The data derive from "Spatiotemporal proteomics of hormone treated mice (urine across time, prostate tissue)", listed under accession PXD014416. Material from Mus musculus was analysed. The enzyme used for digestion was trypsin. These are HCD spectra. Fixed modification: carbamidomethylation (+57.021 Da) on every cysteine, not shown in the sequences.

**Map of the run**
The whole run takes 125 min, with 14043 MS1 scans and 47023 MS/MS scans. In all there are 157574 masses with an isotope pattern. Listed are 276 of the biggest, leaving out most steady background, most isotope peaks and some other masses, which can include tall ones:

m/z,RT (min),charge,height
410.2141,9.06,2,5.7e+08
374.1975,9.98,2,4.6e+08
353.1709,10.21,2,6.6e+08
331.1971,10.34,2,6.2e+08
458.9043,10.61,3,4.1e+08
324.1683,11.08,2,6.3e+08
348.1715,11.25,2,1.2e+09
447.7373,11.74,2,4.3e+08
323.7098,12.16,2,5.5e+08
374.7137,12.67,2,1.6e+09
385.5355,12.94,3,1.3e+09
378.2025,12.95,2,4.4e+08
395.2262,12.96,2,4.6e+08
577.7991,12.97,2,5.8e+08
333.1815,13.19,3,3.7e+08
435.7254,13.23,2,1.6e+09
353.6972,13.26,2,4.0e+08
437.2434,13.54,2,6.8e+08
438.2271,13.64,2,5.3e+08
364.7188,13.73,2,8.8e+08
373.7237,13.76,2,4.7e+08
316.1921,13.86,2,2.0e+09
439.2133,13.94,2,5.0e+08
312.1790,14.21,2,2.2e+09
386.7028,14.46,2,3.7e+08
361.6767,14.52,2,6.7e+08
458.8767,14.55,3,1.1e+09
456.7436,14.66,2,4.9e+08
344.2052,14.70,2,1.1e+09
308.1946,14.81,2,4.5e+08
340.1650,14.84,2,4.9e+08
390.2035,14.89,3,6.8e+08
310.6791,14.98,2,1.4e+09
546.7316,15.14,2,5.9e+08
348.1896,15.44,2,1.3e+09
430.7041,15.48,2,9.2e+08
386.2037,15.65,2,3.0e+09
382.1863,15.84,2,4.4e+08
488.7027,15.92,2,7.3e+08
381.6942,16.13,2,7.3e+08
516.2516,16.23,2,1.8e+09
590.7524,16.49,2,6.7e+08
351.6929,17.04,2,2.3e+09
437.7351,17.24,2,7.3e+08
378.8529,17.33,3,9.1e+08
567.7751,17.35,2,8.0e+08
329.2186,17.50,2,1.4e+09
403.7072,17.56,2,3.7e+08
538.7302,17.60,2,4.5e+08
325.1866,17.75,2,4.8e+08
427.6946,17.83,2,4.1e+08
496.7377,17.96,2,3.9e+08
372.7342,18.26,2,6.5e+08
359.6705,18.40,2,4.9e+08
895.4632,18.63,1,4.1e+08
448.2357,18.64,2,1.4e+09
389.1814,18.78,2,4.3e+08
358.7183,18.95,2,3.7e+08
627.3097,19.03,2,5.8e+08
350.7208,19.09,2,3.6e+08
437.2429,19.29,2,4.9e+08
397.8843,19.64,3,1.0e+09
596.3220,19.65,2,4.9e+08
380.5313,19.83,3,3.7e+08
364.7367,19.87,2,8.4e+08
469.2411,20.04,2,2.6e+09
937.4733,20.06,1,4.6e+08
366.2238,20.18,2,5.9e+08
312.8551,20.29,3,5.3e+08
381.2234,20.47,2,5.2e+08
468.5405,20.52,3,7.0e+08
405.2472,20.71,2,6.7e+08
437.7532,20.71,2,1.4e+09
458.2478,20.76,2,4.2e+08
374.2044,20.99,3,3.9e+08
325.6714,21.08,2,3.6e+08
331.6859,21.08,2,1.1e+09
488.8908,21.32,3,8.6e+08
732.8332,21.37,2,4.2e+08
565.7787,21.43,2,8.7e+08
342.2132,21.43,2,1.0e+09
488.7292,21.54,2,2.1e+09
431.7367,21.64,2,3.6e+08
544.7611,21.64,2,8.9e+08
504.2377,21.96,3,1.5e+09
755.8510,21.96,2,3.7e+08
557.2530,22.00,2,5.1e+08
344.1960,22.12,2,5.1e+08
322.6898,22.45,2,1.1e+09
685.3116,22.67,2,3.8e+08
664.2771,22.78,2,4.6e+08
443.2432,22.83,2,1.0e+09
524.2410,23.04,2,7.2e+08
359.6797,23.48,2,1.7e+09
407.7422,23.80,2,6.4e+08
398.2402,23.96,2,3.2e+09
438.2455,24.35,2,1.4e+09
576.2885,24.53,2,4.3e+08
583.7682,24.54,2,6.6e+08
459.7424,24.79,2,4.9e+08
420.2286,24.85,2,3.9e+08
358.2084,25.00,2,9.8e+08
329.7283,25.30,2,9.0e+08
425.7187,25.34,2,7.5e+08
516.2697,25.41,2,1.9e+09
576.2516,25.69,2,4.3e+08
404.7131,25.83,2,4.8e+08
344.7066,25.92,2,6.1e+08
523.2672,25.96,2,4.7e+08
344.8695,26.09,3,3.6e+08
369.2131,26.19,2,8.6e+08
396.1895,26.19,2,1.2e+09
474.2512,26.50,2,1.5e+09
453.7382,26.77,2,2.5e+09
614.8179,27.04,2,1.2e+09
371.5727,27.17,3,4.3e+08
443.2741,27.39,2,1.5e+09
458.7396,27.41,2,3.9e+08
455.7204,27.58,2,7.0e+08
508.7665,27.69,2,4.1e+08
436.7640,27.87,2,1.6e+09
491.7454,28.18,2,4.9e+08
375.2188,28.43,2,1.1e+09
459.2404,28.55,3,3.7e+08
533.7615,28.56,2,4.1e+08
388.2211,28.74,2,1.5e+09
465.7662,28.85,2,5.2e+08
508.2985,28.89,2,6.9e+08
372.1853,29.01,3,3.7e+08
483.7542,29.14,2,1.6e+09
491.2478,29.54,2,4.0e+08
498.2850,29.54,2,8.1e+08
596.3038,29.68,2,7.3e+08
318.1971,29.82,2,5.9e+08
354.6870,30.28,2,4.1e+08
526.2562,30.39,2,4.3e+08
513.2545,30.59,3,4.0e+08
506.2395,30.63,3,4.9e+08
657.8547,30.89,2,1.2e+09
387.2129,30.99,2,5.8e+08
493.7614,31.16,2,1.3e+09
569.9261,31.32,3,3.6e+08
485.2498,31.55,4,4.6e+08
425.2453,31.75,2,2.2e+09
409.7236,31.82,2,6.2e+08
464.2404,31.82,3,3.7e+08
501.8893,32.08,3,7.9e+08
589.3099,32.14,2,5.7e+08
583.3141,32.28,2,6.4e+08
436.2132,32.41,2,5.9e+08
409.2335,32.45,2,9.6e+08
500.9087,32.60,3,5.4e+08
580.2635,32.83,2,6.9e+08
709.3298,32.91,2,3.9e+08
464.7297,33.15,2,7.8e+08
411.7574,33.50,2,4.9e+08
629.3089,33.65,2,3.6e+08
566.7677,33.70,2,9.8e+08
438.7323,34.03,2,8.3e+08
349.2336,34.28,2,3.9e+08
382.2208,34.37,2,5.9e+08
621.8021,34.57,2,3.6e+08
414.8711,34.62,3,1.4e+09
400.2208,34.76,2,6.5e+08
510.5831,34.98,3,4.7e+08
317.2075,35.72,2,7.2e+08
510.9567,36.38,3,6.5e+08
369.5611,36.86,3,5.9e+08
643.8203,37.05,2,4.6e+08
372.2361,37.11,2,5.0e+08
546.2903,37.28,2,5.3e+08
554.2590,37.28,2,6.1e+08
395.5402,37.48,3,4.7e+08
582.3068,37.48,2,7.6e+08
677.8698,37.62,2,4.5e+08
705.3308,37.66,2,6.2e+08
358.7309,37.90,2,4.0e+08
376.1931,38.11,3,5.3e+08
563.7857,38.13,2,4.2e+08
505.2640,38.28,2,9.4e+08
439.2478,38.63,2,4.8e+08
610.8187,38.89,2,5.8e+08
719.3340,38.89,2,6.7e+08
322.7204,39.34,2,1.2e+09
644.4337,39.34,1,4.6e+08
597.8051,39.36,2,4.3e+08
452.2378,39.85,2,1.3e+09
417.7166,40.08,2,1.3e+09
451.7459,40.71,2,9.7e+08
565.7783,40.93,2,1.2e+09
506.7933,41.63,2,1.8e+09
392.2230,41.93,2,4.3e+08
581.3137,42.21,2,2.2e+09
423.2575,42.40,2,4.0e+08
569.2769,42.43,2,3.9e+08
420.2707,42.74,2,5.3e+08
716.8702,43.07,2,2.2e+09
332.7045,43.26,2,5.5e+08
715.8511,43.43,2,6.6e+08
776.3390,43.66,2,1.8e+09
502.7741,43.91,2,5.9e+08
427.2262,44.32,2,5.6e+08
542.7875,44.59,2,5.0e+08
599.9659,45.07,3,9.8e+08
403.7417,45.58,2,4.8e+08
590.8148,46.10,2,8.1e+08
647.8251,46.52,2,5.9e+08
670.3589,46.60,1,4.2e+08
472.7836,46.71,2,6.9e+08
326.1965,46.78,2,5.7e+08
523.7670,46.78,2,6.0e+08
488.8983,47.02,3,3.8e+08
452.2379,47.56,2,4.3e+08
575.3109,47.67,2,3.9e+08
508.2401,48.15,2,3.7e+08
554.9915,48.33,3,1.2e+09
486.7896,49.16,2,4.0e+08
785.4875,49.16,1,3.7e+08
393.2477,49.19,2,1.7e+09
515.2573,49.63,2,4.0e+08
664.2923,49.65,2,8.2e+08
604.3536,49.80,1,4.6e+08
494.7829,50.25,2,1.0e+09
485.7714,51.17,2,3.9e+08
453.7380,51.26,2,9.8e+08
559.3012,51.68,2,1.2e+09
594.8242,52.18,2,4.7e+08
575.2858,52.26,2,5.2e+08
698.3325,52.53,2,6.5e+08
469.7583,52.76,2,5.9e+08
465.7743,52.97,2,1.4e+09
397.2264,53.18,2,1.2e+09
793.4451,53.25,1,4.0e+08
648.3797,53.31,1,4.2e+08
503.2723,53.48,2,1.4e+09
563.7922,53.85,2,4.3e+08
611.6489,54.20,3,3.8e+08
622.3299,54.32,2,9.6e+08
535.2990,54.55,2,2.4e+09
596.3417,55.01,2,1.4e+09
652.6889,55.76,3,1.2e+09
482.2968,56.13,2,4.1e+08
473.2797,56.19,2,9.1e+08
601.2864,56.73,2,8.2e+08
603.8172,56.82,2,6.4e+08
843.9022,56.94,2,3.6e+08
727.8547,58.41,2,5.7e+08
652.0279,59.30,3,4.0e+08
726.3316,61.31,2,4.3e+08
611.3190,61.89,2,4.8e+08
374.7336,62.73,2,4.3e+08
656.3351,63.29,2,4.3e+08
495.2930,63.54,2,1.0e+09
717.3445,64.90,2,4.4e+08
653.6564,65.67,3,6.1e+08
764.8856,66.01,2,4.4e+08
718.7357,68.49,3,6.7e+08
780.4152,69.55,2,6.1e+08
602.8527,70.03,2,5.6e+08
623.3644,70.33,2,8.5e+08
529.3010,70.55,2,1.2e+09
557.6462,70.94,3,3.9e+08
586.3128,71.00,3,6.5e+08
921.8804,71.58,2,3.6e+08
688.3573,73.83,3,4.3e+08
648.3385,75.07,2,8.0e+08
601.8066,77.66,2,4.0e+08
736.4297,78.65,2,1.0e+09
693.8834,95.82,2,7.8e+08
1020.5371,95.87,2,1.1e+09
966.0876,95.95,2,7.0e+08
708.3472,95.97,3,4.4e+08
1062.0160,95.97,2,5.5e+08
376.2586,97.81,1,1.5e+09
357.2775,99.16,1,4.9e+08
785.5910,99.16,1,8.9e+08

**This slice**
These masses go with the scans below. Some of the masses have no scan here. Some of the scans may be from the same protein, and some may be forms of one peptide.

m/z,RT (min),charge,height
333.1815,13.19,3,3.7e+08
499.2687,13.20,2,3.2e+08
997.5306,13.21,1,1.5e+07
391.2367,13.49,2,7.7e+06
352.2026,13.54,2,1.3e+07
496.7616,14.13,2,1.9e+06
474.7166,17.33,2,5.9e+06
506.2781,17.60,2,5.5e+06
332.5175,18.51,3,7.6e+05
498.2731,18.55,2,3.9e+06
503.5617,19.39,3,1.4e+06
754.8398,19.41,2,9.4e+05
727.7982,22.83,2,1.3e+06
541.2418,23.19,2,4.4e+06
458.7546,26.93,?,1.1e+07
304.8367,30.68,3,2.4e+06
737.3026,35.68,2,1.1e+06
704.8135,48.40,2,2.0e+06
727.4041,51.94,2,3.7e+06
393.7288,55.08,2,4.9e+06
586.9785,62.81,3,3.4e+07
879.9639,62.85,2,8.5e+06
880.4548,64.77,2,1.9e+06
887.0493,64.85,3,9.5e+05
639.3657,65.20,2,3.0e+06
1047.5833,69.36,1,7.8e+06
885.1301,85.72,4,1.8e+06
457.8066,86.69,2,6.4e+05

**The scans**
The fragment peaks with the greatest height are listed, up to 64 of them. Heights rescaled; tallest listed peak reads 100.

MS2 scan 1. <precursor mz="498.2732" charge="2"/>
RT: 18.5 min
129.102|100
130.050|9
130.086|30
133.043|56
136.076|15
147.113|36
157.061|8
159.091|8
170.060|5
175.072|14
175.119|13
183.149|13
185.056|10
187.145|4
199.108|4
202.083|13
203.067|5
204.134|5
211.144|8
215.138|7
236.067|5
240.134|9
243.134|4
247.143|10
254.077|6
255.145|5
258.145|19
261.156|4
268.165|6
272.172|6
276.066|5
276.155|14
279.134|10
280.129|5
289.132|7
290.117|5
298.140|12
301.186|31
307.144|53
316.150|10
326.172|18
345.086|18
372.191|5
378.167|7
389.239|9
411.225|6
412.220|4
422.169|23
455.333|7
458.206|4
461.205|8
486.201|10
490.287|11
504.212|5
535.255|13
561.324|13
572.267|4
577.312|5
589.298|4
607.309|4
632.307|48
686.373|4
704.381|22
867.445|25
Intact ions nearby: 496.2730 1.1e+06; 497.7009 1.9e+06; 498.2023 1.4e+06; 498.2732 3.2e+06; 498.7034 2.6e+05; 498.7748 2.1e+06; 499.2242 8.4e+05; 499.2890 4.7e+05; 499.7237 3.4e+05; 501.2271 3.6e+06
Leading candidate: KYE(+14.02)ATLEK (high)
Source protein: Albumin (Alb, P07724)
Marked peaks: y1-18 (129.102) | y1-17 (130.086) | imm(Y) (136.076) | y1 (147.113) | y2-18 (258.145) | y2 (276.155) | internal E(+14.02)AT-18 (298.140) | internal E(+14.02)AT (316.150) | internal YE(+14.02)A (378.167) | y3 (389.239) | y4 (490.287) | y5 (561.324) | b5-18 (589.298) | b5 (607.309) | y6-18 (686.373) | y6 (704.381) | y7 (867.445)

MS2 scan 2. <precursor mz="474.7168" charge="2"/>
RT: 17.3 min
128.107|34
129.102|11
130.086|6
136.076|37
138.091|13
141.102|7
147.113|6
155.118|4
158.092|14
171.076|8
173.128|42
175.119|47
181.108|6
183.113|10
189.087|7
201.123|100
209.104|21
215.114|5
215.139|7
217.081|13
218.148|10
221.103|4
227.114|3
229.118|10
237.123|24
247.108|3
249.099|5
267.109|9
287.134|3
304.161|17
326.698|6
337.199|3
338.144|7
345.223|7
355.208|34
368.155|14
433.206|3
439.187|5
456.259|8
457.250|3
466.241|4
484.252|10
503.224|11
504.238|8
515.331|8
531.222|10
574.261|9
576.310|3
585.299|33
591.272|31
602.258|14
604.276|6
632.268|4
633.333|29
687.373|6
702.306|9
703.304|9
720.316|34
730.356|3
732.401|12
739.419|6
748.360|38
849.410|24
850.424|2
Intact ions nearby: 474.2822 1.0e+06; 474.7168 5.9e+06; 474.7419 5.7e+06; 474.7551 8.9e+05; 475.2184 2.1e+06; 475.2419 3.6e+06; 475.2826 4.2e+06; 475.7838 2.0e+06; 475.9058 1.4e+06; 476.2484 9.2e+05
Leading candidate: DLESAEER (very high)
Source protein: 26S proteasome non-ATPase regulatory subunit 3 (Psmd3, P14685)
Marked peaks: y1-17 (158.092) | y1 (175.119) | a2 (201.123) | b2 (229.118) | y2-17 (287.134) | y2 (304.161) | y3 (433.206) | y4 (504.238) | y5 (591.272) | y6-18 (702.306) | y6 (720.316)

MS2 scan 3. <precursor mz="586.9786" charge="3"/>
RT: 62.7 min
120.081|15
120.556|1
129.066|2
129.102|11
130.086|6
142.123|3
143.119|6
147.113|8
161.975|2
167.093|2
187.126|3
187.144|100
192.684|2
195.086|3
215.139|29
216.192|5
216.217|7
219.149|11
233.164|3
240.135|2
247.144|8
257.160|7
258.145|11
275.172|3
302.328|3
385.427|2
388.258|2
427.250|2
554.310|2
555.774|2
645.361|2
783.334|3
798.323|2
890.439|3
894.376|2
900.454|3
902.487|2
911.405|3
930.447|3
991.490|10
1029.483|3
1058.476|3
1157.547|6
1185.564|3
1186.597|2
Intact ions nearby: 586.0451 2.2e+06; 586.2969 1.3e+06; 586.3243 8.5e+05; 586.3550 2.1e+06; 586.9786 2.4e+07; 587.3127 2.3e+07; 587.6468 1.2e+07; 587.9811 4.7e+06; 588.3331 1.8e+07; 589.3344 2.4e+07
Leading candidate: TLVFLGHTNMEQIQK (very high)
Source protein: Complement C1r-B subcomponent (C1rb, Q8CFG9)
Marked peaks: imm(F) (120.081) | y1-18 (129.102) | y1-17 (130.086) | y1 (147.113) | internal GH-28 (167.093) | a2 (187.144) | internal GH (195.086) | b2 (215.139) | internal VF-28 (219.149) | internal VF (247.144) | y2-18 (257.160) | y2-17 (258.145) | y2 (275.172) | y3 (388.258) | y9-18^2 (555.774) | y5 (645.361) | y7 (890.439) | y8 (991.490) | y10 (1185.564)

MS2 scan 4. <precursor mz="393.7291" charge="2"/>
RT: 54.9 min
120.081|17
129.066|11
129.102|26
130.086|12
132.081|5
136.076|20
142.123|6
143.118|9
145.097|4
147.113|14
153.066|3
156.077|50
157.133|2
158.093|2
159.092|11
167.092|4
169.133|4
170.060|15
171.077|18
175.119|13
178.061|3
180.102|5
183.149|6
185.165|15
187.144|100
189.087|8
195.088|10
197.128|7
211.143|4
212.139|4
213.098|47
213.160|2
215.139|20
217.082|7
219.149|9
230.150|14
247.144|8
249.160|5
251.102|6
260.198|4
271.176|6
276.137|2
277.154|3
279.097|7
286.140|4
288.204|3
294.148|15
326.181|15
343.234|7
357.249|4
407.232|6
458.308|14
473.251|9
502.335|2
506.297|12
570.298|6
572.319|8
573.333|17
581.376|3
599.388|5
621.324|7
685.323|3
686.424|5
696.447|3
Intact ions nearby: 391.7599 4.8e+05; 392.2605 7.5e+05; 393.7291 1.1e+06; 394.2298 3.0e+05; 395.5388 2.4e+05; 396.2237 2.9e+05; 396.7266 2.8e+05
Leading candidate: TLVFLGH (very high)
Source protein: Complement C1r-B subcomponent (C1rb, Q8CFG9)
Marked peaks: imm(F) (120.081) | y1 (156.077) | a2 (187.144) | y2-18 (195.088) | b2-18 (197.128) | y2 (213.098) | b2 (215.139) | y3 (326.181) | y4 (473.251) | y5 (572.319)

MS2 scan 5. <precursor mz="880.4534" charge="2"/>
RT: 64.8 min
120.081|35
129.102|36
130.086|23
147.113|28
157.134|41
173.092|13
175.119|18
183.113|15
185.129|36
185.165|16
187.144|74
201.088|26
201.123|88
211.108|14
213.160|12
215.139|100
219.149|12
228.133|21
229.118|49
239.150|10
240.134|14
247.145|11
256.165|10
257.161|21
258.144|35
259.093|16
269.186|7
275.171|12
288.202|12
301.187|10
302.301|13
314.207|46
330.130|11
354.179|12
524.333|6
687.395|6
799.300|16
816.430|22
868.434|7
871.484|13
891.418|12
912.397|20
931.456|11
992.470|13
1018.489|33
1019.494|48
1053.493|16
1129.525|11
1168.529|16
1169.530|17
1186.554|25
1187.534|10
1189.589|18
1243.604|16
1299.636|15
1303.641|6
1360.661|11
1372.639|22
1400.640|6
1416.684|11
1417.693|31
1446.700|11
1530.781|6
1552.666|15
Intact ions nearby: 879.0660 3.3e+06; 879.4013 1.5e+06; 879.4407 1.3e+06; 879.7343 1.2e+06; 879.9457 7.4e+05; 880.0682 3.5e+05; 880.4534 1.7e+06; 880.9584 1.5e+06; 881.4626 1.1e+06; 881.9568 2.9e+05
Relative to scan 3, this peptide measures about 0.98 Da heavier. Shared peaks include that scan's b2, y1 and y2. Shifted by that mass: scan 3's y7 to 891.418, y8 to 992.470, y10 to 1186.554.
Leading candidate: TLVFLGHTNMEQ(+0.98)IQK (moderate) or TLVFLGHTN(+0.98)MEQIQK (very low)
Positional isomers that this scan does not fully resolve.
Source protein: Complement C1r-B subcomponent (C1rb, Q8CFG9)
Marked peaks, taking the likeliest candidate: imm(F) (120.081) | y1-18 (129.102) | y1-17 (130.086) | y1 (147.113) | a2 (187.144) | b2 (215.139) | y2-18 (257.161) | y2-17 (258.144) | y2 (275.171) | b3 (314.207) | y7 (891.418) | y8 (992.470) | y9 (1129.525) | y10-18 (1168.529) | y10-17 (1169.530) | y10 (1186.554) | b11 (1243.604) | y11 (1299.636) | b12 (1372.639) | y12 (1446.700)

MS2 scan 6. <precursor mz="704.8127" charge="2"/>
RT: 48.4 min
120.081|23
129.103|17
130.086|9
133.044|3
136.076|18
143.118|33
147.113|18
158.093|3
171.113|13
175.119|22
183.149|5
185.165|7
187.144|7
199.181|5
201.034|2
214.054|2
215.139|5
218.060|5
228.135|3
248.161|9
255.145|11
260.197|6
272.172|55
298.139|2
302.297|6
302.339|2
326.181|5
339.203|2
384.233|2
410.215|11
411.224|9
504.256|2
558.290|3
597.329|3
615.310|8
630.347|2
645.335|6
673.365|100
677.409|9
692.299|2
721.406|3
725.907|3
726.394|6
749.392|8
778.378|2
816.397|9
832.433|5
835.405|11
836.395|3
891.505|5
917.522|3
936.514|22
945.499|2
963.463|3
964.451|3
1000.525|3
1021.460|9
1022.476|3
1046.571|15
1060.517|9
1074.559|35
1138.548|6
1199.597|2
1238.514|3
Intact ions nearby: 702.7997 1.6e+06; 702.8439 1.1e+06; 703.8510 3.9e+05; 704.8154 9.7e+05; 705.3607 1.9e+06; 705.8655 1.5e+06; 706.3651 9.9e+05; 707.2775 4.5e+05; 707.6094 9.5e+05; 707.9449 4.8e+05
Leading candidate: GIGCGEGYGFYTK (very high)
Source protein: Complement C1r-B subcomponent (C1rb, Q8CFG9) (or a close relative)
Marked peaks: imm(F) (120.081) | y1-18 (129.103) | y1-17 (130.086) | imm(C(cam)) (133.044) | imm(Y) (136.076) | a2 (143.118) | y1 (147.113) | b2 (171.113) | b3 (228.135) | y2 (248.161) | y3 (411.224) | y4 (558.290) | y5 (615.310) | y6 (778.378) | y7 (835.405) | y8 (964.451) | y9 (1021.460) | y11 (1238.514)

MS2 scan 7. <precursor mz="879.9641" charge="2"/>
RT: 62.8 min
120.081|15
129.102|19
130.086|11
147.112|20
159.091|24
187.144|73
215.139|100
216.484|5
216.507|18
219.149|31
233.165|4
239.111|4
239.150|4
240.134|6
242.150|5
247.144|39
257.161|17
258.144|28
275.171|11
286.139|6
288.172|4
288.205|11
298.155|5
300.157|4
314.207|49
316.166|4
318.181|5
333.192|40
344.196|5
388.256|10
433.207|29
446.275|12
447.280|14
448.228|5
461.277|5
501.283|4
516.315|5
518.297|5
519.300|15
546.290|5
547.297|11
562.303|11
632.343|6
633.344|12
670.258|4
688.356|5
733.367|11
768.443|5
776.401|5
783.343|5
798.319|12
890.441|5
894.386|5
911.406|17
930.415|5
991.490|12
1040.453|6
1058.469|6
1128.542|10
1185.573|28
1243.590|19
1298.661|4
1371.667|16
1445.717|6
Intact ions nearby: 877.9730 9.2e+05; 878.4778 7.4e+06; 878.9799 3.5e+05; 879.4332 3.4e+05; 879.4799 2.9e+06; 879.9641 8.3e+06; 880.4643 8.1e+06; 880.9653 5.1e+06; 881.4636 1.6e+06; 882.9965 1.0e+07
Same neutral mass as scan 3, in a different charge state and at about the same time. Recurring here: that scan's b2, y1, y2, y3, y7, y8 and y10.
Leading candidate: TLVFLGHTNMEQIQK (very high)
Source protein: Complement C1r-B subcomponent (C1rb, Q8CFG9)
Marked peaks: imm(F) (120.081) | y1-18 (129.102) | y1-17 (130.086) | y1 (147.112) | a2 (187.144) | b2 (215.139) | internal VF-28 (219.149) | internal QI (242.150) | internal VF (247.144) | y2-18 (257.161) | y2-17 (258.144) | y2 (275.171) | b3 (314.207) | internal FLG (318.181) | y3 (388.256) | b4 (461.277) | y4 (516.315) | b7 (768.443) | y6 (776.401) | y7 (890.441) | y8 (991.490) | y9 (1128.542) | y10 (1185.573) | y11 (1298.661) | b12 (1371.667) | y12 (1445.717)

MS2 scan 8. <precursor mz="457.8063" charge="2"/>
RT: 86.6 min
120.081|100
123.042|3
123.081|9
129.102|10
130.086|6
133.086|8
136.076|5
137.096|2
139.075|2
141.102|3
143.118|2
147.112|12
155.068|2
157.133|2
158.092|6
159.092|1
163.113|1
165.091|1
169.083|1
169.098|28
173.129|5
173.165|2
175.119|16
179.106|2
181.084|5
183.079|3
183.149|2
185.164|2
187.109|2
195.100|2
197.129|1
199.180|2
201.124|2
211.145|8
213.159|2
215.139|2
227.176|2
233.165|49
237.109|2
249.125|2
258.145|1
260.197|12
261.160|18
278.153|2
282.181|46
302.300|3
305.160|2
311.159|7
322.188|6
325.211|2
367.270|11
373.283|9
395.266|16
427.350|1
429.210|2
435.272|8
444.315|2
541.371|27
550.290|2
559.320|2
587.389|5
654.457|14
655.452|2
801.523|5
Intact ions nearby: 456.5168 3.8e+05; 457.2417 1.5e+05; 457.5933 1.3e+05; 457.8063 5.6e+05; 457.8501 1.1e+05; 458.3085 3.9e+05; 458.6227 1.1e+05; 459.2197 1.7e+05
Leading candidate: LFLPAILK (very high)
Source protein: Glucoside xylosyltransferase 2 (Gxylt2, Q810K9)
Marked peaks: imm(F) (120.081) | y1-18 (129.102) | y1-17 (130.086) | internal PA-28 (141.102) | y1 (147.112) | internal PA (169.098) | internal LP-28 (183.149) | internal IL-28 (199.180) | internal LP (211.145) | internal IL (227.176) | a2 (233.165) | y2 (260.197) | b2 (261.160) | internal LPA (282.181) | y3 (373.283) | internal LPAI (395.266) | y4 (444.315) | y5 (541.371) | y6 (654.457) | y7 (801.523)

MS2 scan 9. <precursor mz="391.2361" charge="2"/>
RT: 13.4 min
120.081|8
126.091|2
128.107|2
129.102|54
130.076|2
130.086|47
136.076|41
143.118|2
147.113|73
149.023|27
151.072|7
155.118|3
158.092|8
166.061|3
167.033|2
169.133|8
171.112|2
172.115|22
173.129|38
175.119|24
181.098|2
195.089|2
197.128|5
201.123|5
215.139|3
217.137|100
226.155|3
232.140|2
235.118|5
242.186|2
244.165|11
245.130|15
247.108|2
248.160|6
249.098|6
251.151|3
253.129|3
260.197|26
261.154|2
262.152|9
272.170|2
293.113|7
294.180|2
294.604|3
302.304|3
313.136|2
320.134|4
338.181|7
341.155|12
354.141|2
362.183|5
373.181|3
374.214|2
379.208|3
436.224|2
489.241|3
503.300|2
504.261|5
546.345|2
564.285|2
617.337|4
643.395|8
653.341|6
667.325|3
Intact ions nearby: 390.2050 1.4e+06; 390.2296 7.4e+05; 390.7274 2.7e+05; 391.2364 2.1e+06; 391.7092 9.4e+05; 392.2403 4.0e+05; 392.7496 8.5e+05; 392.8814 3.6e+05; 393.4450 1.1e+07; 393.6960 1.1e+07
Leading candidate: none found

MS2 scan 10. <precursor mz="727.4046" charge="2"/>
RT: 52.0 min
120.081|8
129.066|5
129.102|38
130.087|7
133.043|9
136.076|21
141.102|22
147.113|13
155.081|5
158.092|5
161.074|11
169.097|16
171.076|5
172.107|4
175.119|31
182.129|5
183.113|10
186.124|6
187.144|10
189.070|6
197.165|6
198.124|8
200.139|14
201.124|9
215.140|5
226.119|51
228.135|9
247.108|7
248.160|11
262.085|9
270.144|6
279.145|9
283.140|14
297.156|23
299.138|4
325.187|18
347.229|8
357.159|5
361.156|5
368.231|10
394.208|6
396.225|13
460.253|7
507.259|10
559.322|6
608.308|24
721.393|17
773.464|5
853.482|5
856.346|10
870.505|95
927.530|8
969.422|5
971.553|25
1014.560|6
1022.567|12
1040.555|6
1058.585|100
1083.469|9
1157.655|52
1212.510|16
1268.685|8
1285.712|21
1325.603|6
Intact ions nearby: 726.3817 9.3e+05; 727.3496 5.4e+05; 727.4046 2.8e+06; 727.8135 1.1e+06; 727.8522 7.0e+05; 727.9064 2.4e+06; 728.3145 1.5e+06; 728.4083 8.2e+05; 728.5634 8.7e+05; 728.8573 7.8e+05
Leading candidate: APQVSTPTLVE(+14.02)AAR (high)
Source protein: Albumin (Alb, P07724)
Marked peaks: a2 (141.102) | y1-17 (158.092) | b2 (169.097) | y1 (175.119) | internal TL-28 (187.144) | internal PQ-28 (198.124) | internal QV-28 (200.139) | internal TL (215.140) | internal PQ (226.119) | internal QV (228.135) | b3-18 (279.145) | b3 (297.156) | internal PQV (325.187) | a4 (368.231) | b4 (396.225) | y4 (460.253) | y5 (559.322) | y8-17 (853.482) | y8 (870.505) | y9 (971.553) | y10 (1058.585) | y11 (1157.655) | y12-17 (1268.685) | y12 (1285.712)

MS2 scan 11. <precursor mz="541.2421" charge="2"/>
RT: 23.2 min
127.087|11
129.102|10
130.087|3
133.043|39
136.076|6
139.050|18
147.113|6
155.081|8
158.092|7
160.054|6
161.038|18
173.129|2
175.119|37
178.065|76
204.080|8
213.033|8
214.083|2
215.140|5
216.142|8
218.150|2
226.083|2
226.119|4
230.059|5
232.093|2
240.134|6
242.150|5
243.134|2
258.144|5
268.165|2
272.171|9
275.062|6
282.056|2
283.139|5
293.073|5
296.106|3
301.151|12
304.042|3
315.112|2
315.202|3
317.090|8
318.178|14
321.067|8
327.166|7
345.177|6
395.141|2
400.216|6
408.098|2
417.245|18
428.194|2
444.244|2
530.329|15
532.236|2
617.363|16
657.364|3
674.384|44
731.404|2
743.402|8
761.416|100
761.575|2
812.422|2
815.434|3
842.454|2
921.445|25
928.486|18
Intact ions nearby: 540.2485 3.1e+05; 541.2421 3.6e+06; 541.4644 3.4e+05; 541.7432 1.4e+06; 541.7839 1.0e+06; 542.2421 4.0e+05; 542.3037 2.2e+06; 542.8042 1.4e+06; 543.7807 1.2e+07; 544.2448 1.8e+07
Leading candidate: CCSGSLVE(+14.02)R (high)
Source protein: Albumin (Alb, P07724)
Marked peaks: a1 (133.043) | y1-17 (158.092) | y1 (175.119) | internal SGS-18 (214.083) | internal VE(+14.02)-28 (215.140) | internal SGS (232.093) | internal GSL-18 (240.134) | internal VE(+14.02) (243.134) | internal GSL (258.144) | a2 (293.073) | y2-17 (301.151) | y2 (318.178) | b2 (321.067) | internal SGSL (345.177) | y3-17 (400.216) | b3 (408.098) | y3 (417.245) | y4 (530.329) | prec-18^2 (532.236) | y5 (617.363) | y6-17 (657.364) | y6 (674.384) | y7-18 (743.402) | y7 (761.416) | y8 (921.445)

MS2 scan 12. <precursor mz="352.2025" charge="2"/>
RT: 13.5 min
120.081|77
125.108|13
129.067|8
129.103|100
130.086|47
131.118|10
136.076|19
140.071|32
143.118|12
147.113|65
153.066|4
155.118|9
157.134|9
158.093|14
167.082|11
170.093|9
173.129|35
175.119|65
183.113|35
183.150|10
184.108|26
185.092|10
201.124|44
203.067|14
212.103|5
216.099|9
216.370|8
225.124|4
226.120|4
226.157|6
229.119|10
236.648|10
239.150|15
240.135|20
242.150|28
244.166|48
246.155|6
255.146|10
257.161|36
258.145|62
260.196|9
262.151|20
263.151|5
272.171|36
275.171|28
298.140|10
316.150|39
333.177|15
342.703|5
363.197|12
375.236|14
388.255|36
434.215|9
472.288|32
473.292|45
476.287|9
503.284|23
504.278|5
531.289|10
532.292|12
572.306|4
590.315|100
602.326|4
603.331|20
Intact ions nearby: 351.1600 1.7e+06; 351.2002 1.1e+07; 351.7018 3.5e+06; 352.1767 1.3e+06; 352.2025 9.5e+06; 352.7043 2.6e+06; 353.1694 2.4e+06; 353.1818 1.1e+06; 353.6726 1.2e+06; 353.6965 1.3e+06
Leading candidate: SLDIGAK (low) or LSTSAPK (very low) or LSDAVAK (very low)
The evidence is split between these peptides.
Marked peaks, taking the likeliest candidate: y1-18 (129.103) | y1-17 (130.086) | y1 (147.113) | a2 (173.129) | b2-18 (183.113) | b2 (201.124) | internal IGA (242.150) | y3-18 (257.161) | y3-17 (258.145) | y3 (275.171) | b3-18 (298.140) | b3 (316.150) | y4 (388.255) | y5 (503.284)

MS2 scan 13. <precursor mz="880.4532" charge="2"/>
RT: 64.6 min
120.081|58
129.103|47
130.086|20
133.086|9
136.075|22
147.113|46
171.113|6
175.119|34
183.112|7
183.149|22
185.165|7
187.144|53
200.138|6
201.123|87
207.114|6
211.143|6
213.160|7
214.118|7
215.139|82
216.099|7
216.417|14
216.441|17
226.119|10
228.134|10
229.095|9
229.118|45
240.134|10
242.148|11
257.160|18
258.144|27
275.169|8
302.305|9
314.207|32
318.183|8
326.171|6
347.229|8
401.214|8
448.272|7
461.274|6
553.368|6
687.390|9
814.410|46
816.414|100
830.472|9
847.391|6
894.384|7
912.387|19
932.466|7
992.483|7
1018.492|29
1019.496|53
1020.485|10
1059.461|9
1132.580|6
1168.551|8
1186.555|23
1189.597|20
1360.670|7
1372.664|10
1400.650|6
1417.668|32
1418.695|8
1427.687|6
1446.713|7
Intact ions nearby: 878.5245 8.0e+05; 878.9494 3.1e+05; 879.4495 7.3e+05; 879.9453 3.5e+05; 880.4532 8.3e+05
Leading candidate: TLVFLGHTN(+0.98)MEQIQK (low) or TLVFLGHTNMEQ(+0.98)IQK (low)
Positional isomers that this scan does not fully resolve.
Source protein: Complement C1r-B subcomponent (C1rb, Q8CFG9)
Marked peaks, taking the likeliest candidate: imm(F) (120.081) | y1-18 (129.103) | y1-17 (130.086) | y1 (147.113) | a2 (187.144) | b2 (215.139) | y2-18 (257.160) | y2-17 (258.144) | y2 (275.169) | b3 (314.207) | internal FLG (318.183) | b4 (461.274) | y8 (992.483) | y10-18 (1168.551) | y10 (1186.555) | b12 (1372.664) | y12 (1446.713)

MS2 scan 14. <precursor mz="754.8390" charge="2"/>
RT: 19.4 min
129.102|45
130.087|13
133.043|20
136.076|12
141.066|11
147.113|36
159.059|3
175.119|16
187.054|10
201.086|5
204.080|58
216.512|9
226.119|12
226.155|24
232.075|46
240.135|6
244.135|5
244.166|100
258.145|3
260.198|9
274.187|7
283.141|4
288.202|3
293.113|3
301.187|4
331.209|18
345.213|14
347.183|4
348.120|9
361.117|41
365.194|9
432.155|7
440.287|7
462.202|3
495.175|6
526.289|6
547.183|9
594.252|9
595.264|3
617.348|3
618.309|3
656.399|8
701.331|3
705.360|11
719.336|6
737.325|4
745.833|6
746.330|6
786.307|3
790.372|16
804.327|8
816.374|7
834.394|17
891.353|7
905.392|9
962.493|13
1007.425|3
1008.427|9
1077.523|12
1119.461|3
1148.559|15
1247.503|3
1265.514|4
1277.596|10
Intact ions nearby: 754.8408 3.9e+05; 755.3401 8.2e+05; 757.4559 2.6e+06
Leading candidate: CAEADKESCLTPK (very high)
Source protein: Albumin (Alb, P07724)
Marked peaks: y1-18 (129.102) | y1-17 (130.087) | a1 (133.043) | y1 (147.113) | internal AE (201.086) | a2 (204.080) | y2-18 (226.155) | b2 (232.075) | internal KE-18 (240.135) | y2 (244.166) | internal KE (258.145) | y3 (345.213) | b3 (361.117) | b4 (432.155) | y4-18 (440.287) | internal SCLT (462.202) | b5 (547.183) | y6 (705.360) | prec-18^2 (745.833) | prec-17^2 (746.330) | b7-18 (786.307) | b7 (804.327) | y7 (834.394) | b8 (891.353) | y8 (962.493) | y9 (1077.523) | y10 (1148.559) | b11-18 (1247.503) | b11 (1265.514) | y11 (1277.596)

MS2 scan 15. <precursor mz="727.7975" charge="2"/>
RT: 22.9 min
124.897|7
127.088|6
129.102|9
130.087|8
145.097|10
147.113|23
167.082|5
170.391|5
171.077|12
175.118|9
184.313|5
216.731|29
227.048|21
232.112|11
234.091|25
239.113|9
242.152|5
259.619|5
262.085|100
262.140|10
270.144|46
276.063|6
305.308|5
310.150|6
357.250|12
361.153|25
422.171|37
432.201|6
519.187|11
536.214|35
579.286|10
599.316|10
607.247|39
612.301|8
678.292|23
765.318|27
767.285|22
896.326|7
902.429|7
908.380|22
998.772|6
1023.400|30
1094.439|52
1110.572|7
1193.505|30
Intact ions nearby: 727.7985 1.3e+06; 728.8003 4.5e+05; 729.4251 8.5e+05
Leading candidate: TCVADE(+14.02)SAANCDK (high)
Source protein: Albumin (Alb, P07724)
Marked peaks: y1-18 (129.102) | y1-17 (130.087) | y1 (147.113) | a2 (234.091) | b2 (262.085) | y2 (262.140) | internal CD (276.063) | b3 (361.153) | y3 (422.171) | y4-17 (519.187) | y4 (536.214) | y5 (607.247) | y6 (678.292) | y7 (765.318) | y8 (908.380) | y9 (1023.400) | y10 (1094.439) | y11 (1193.505)

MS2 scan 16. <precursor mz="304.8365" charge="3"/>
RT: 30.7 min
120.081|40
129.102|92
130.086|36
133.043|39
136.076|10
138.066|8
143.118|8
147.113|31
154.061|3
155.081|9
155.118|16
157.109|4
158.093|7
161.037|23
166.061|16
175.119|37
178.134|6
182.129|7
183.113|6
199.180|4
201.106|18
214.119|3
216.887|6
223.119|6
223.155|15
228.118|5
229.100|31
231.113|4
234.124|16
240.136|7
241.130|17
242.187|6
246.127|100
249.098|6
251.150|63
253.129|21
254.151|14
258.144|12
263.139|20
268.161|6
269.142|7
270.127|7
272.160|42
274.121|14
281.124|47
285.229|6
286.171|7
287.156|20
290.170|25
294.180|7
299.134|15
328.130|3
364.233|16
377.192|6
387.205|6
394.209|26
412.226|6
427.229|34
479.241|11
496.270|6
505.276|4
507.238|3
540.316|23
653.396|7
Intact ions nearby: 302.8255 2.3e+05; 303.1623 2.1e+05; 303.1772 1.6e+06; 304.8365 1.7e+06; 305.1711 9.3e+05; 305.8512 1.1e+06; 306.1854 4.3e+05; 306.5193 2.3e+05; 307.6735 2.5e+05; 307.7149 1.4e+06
Leading candidate: VCLLHE(+14.02)K (high)
Source protein: Albumin (Alb, P07724)
Marked peaks: y1-18 (129.102) | y1-17 (130.086) | imm(C(cam)) (133.043) | y1 (147.113) | y3^2 (214.119) | y2-18 (272.160) | y2 (290.170) | y3 (427.229) | y4 (540.316) | y5 (653.396)

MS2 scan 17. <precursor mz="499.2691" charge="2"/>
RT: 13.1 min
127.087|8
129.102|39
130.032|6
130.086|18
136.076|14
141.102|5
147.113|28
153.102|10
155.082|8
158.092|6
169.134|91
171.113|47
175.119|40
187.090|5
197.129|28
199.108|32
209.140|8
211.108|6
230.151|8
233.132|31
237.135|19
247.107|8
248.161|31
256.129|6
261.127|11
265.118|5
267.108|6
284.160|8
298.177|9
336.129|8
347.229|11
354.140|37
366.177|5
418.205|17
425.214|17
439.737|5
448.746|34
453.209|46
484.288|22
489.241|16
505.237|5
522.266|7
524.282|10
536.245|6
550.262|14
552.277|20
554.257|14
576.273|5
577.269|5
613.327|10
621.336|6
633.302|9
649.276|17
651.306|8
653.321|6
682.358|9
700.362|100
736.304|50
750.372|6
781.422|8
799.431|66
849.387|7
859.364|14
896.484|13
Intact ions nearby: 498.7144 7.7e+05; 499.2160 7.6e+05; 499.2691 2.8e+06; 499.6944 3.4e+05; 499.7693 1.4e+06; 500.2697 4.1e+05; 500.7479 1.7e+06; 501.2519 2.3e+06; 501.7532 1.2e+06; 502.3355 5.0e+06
Leading candidate: TPVSEHVTK (very high)
Source protein: Albumin (Alb, P07724)
Marked peaks: y1-18 (129.102) | y1-17 (130.086) | y1 (147.113) | internal PV-28 (169.134) | a2 (171.113) | internal PV (197.129) | b2 (199.108) | internal HV-28 (209.140) | y2-18 (230.151) | internal HV (237.135) | y2 (248.161) | internal EH (267.108) | internal PVS (284.160) | b3 (298.177) | internal SEH-18 (336.129) | y3 (347.229) | internal SEH (354.140) | internal EHV (366.177) | y8-18^2 (439.737) | y8^2 (448.746) | internal VSEH (453.209) | y4 (484.288) | internal PVSEH (550.262) | y5 (613.327) | b6-18 (633.302) | b6 (651.306) | y6-18 (682.358) | y6 (700.362) | b7 (750.372) | y7-18 (781.422) | y7 (799.431) | y8 (896.484)

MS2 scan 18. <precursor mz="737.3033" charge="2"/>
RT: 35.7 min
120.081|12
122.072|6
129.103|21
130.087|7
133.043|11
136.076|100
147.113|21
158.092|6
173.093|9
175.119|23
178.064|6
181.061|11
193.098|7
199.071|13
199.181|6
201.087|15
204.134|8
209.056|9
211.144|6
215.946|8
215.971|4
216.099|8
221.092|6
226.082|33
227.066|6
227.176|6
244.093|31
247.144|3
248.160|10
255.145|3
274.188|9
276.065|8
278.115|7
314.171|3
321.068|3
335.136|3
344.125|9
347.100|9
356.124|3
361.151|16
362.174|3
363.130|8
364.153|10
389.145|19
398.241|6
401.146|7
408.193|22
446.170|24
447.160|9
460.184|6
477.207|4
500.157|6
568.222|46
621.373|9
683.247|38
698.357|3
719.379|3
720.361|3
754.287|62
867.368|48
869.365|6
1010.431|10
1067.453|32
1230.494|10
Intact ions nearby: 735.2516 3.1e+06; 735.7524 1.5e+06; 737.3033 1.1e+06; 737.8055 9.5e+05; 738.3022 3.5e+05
Leading candidate: ENYGE(+14.02)LADCCTK (high)
Source protein: Albumin (Alb, P07724)
Marked peaks: y1-18 (129.103) | y1-17 (130.087) | imm(C(cam)) (133.043) | imm(Y) (136.076) | y1 (147.113) | internal GE(+14.02)-28 (173.093) | internal YG-28 (193.098) | internal GE(+14.02) (201.087) | a2 (216.099) | internal YG (221.092) | b2-18 (226.082) | b2-17 (227.066) | b2 (244.093) | y2 (248.160) | internal DC (276.065) | internal NY (278.115) | internal GE(+14.02)L (314.171) | internal CC (321.068) | internal NYG (335.136) | internal ADC (347.100) | internal YGE(+14.02) (364.153) | b3-18 (389.145) | y3 (408.193) | b4-18 (446.170) | internal LADC (460.184) | y4 (568.222) | y5 (683.247) | y6 (754.287) | y7 (867.368) | y8 (1010.431) | y9 (1067.453)

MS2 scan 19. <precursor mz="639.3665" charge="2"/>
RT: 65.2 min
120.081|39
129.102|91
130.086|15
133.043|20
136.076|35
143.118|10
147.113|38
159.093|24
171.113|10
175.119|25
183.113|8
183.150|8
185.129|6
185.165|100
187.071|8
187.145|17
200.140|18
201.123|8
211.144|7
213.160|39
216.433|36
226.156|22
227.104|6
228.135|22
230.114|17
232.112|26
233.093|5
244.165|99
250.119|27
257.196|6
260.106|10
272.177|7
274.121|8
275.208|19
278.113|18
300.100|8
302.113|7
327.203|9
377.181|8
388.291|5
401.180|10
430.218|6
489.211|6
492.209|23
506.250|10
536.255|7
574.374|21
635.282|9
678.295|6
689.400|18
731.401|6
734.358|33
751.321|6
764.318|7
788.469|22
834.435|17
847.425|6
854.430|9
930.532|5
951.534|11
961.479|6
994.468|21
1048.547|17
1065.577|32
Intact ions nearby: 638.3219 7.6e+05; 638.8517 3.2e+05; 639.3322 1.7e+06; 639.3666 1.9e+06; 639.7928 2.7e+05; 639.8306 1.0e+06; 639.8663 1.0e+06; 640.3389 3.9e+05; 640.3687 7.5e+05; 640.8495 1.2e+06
Leading candidate: VLNYVDWIKK (very high)
Source protein: Complement C1r-B subcomponent (C1rb, Q8CFG9) (or a close relative)
Marked peaks: y1-18 (129.102) | y1-17 (130.086) | imm(Y) (136.076) | y1 (147.113) | imm(W) (159.093) | a2 (185.165) | b2 (213.160) | y2-18 (257.196) | y2 (275.208) | b3 (327.203) | internal NYV (377.181) | y3 (388.291) | internal VDW (401.180) | internal NYVD (492.209) | y4 (574.374) | y5 (689.400) | y6 (788.469) | y7 (951.534) | y8-17 (1048.547) | y8 (1065.577)

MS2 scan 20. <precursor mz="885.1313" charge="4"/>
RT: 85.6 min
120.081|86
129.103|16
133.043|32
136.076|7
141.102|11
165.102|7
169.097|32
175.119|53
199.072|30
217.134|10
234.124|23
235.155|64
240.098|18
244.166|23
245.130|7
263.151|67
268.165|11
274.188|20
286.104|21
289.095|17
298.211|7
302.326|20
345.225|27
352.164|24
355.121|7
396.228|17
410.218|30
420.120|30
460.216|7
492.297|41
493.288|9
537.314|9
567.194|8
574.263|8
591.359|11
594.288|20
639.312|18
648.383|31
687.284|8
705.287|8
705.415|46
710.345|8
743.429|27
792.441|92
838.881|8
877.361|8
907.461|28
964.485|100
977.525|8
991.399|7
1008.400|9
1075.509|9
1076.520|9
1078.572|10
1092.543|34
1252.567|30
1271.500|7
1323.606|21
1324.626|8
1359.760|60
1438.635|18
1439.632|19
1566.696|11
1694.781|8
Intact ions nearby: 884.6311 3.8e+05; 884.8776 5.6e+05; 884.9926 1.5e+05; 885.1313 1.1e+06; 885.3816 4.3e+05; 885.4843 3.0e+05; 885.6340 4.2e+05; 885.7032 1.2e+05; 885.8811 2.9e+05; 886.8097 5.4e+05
Leading candidate: DTSPFSQNMFCSGDPAVQQDACQGDSGGVFAVR with an M+2 precursor (very high)
Source protein: Complement C1r-B subcomponent (C1rb, Q8CFG9) (or a close relative)
Marked peaks: imm(F) (120.081) | imm(C(cam)) (133.043) | internal PA-28 (141.102) | internal PA (169.097) | y1 (175.119) | b2-18 (199.072) | internal PF-28 (217.134) | internal PF (245.130) | internal PAV (268.165) | y2 (274.188) | b3-18 (286.104) | internal CQ (289.095) | y3 (345.225) | internal CSGD (420.120) | internal PFSQ (460.216) | y4 (492.297) | internal PFSQN (574.263) | y5 (591.359) | internal PAVQQD (639.312) | y6 (648.383) | y7 (705.415) | y8 (792.441) | y16-18^2 (838.881) | b8 (877.361) | y9 (907.461) | y10 (964.485) | b9-17 (991.399) | b9 (1008.400) | y11-17 (1075.509) | y11-17 iso1 (1076.520) | y11 (1092.543) | y12 (1252.567) | y13 (1323.606) | y14 (1438.635) | y14 iso1 (1439.632) | y15 (1566.696) | y16 (1694.781)

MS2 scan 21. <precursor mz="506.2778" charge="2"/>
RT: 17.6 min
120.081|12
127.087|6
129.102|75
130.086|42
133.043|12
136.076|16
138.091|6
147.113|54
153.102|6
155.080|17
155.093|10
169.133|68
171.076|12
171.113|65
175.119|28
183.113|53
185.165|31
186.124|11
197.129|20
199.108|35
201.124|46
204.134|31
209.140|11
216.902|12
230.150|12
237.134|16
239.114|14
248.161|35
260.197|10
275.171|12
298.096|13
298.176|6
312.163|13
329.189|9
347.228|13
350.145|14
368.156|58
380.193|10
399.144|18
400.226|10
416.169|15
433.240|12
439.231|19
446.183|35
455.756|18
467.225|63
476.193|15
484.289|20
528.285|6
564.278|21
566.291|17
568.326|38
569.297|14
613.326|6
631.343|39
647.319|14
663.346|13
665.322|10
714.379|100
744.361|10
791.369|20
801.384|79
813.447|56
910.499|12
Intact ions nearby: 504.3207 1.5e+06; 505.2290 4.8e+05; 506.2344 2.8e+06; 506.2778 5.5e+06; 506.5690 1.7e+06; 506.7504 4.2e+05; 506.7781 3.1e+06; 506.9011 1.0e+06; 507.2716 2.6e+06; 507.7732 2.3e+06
Relative to scan 17, the neutral mass is about 14.02 Da heavier. Shared peaks include scan 17's b2, b3, y1, y2, y3 and y4. Shifted by that mass, divided by the ion's charge: scan 17's b6 to 665.322, y6 to 714.379, y7 to 813.447, y8 to 910.499, y8^2 to 455.756.
Leading candidate: TPVSE(+14.02)HVTK (moderate)
Source protein: Albumin (Alb, P07724), if the peptide is right
Marked peaks: y1-18 (129.102) | y1-17 (130.086) | y1 (147.113) | a2 (171.113) | b2 (199.108) | y2-18 (230.150) | y2 (248.161) | b3 (298.176) | y3 (347.228) | internal SE(+14.02)H-18 (350.145) | internal SE(+14.02)H (368.156) | internal E(+14.02)HV (380.193) | y8^2 (455.756) | internal VSE(+14.02)H (467.225) | y4 (484.289) | internal PVSE(+14.02)H (564.278) | b6-18 (647.319) | internal PVSE(+14.02)HV (663.346) | b6 (665.322) | y6 (714.379) | y7 (813.447) | y8 (910.499)

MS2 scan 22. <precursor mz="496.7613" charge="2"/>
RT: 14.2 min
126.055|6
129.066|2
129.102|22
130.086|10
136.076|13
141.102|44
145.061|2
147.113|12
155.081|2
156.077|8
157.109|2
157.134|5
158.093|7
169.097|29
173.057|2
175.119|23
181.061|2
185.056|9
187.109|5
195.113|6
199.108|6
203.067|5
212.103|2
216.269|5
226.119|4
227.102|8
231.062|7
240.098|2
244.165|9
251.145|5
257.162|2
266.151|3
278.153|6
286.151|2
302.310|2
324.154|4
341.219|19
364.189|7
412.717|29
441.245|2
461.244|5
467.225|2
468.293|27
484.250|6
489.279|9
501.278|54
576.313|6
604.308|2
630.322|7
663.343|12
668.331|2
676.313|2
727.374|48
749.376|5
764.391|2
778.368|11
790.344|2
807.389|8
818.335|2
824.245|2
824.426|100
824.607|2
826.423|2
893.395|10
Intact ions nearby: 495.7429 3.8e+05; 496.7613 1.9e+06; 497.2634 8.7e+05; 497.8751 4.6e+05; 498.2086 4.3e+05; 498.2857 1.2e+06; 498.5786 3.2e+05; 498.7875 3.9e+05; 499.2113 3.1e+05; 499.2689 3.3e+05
Leading candidate: APPPEPGATR (very high)
Source protein: Ran-binding protein 3 (Ranbp3, Q9CT10)
Marked peaks: internal GA (129.066) | a2 (141.102) | internal PG (155.081) | y1-18 (157.109) | y1-17 (158.093) | b2 (169.097) | y1 (175.119) | internal PP (195.113) | internal PE-28 (199.108) | internal PGA (226.119) | internal PE (227.102) | y5^2 (251.145) | b3 (266.151) | internal PPE (324.154) | y7^2 (364.189) | y8^2 (412.717) | y9^2 (461.244) | y5-17 (484.250) | y5 (501.278) | y6 (630.322) | y7 (727.374) | y8 (824.426)
Further peaks fit a co-eluting peptide: VDDSSGSIGR [z=2] - y5 (489.279) | y6 (576.313) | y7 (663.343) | y8 (778.368) | y9 (893.395)

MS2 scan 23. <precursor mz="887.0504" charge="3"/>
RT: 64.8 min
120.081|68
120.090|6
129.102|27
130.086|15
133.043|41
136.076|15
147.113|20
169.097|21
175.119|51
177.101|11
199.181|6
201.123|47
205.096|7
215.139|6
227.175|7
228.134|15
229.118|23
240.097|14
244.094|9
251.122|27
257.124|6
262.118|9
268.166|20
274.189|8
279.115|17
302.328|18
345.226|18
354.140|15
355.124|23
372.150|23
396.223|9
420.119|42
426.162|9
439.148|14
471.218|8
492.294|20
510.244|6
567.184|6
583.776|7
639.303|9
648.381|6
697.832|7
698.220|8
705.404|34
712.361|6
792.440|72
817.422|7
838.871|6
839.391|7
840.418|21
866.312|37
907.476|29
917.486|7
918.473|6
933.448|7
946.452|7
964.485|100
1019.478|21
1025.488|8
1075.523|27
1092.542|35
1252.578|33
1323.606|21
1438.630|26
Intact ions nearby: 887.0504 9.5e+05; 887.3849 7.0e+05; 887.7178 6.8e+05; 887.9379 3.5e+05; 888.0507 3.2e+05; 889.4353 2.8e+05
Leading candidate: MFCSGDPAVQQDACQGDSGGVFAVR (very high)
Source protein: Complement C1r-B subcomponent (C1rb, Q8CFG9) (or a close relative)
Marked peaks: imm(F) (120.081) | imm(C(cam)) (133.043) | internal PA (169.097) | y1 (175.119) | internal VQ (228.134) | internal QD (244.094) | a2 (251.122) | internal QQ (257.124) | internal PAV (268.166) | y2 (274.189) | b2 (279.115) | y3 (345.226) | internal QQD (372.150) | internal PAVQ (396.223) | internal CSGD (420.119) | b3 (439.148) | internal VQQD (471.218) | y4 (492.294) | y6 (648.381) | b6 (698.220) | y7 (705.404) | y8 (792.440) | y16-18^2 (838.871) | b8 (866.312) | y9 (907.476) | y10 (964.485) | y11-17 (1075.523) | y11 (1092.542) | y12 (1252.578) | y13 (1323.606) | y14 (1438.630)

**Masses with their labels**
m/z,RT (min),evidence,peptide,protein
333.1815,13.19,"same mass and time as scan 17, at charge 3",TPVSEHVTK,Alb
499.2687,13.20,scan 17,TPVSEHVTK,Alb
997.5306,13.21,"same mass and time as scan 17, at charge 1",TPVSEHVTK,Alb
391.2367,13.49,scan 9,unassigned,-
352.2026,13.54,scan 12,SLDIGAK (only a guess),-
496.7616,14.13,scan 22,APPPEPGATR,Ranbp3
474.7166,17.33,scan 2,DLESAEER,Psmd3
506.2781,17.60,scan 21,TPVSE(+14.02)HVTK (uncertain),"Alb, if the peptide is right"
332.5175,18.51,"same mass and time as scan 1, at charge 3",KYE(+14.02)ATLEK,Alb
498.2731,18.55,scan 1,KYE(+14.02)ATLEK,Alb
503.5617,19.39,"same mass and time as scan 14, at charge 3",CAEADKESCLTPK,Alb
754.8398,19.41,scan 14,CAEADKESCLTPK,Alb
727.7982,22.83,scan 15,TCVADE(+14.02)SAANCDK,Alb
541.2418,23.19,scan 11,CCSGSLVE(+14.02)R,Alb
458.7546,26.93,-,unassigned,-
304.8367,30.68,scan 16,VCLLHE(+14.02)K,Alb
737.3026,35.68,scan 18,ENYGE(+14.02)LADCCTK,Alb
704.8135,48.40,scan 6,GIGCGEGYGFYTK,C1rb (or a close relative)
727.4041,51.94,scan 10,APQVSTPTLVE(+14.02)AAR,Alb
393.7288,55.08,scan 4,TLVFLGH,C1rb
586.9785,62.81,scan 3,TLVFLGHTNMEQIQK,C1rb
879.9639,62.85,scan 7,TLVFLGHTNMEQIQK,C1rb
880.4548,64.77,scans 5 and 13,TLVFLGHTNMEQ(+0.98)IQK (site uncertain),C1rb
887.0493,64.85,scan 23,MFCSGDPAVQQDACQGDSGGVFAVR,C1rb (or a close relative)
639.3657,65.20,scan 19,VLNYVDWIKK,C1rb (or a close relative)
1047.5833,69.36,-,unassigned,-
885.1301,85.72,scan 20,DTSPFSQNMFCSGDPAVQQDACQGDSGGVFAVR with an M+2 precursor,C1rb (or a close relative)
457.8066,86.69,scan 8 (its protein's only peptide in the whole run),LFLPAILK,Gxylt2 (rests on one peptide)

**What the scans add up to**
- Scans 1, 10, 11, 14, 15, 16, 17 and 18: 8 peptides of Albumin (Alb, P07724). These scans cover residues 76-88, 106-117, 193-205, 376-383, 439-452 and 484-508 of its 608 residues. Scan 21 may belong here too.
- Scans 3, 4, 5, 6, 7, 13, 19, 20 and 23: 6 peptides of Complement C1r-B subcomponent (C1rb, Q8CFG9). These scans cover residues 518-532, 630-662 and 678-700 of its 706 residues. 4 of the peptides could also come from a close relative.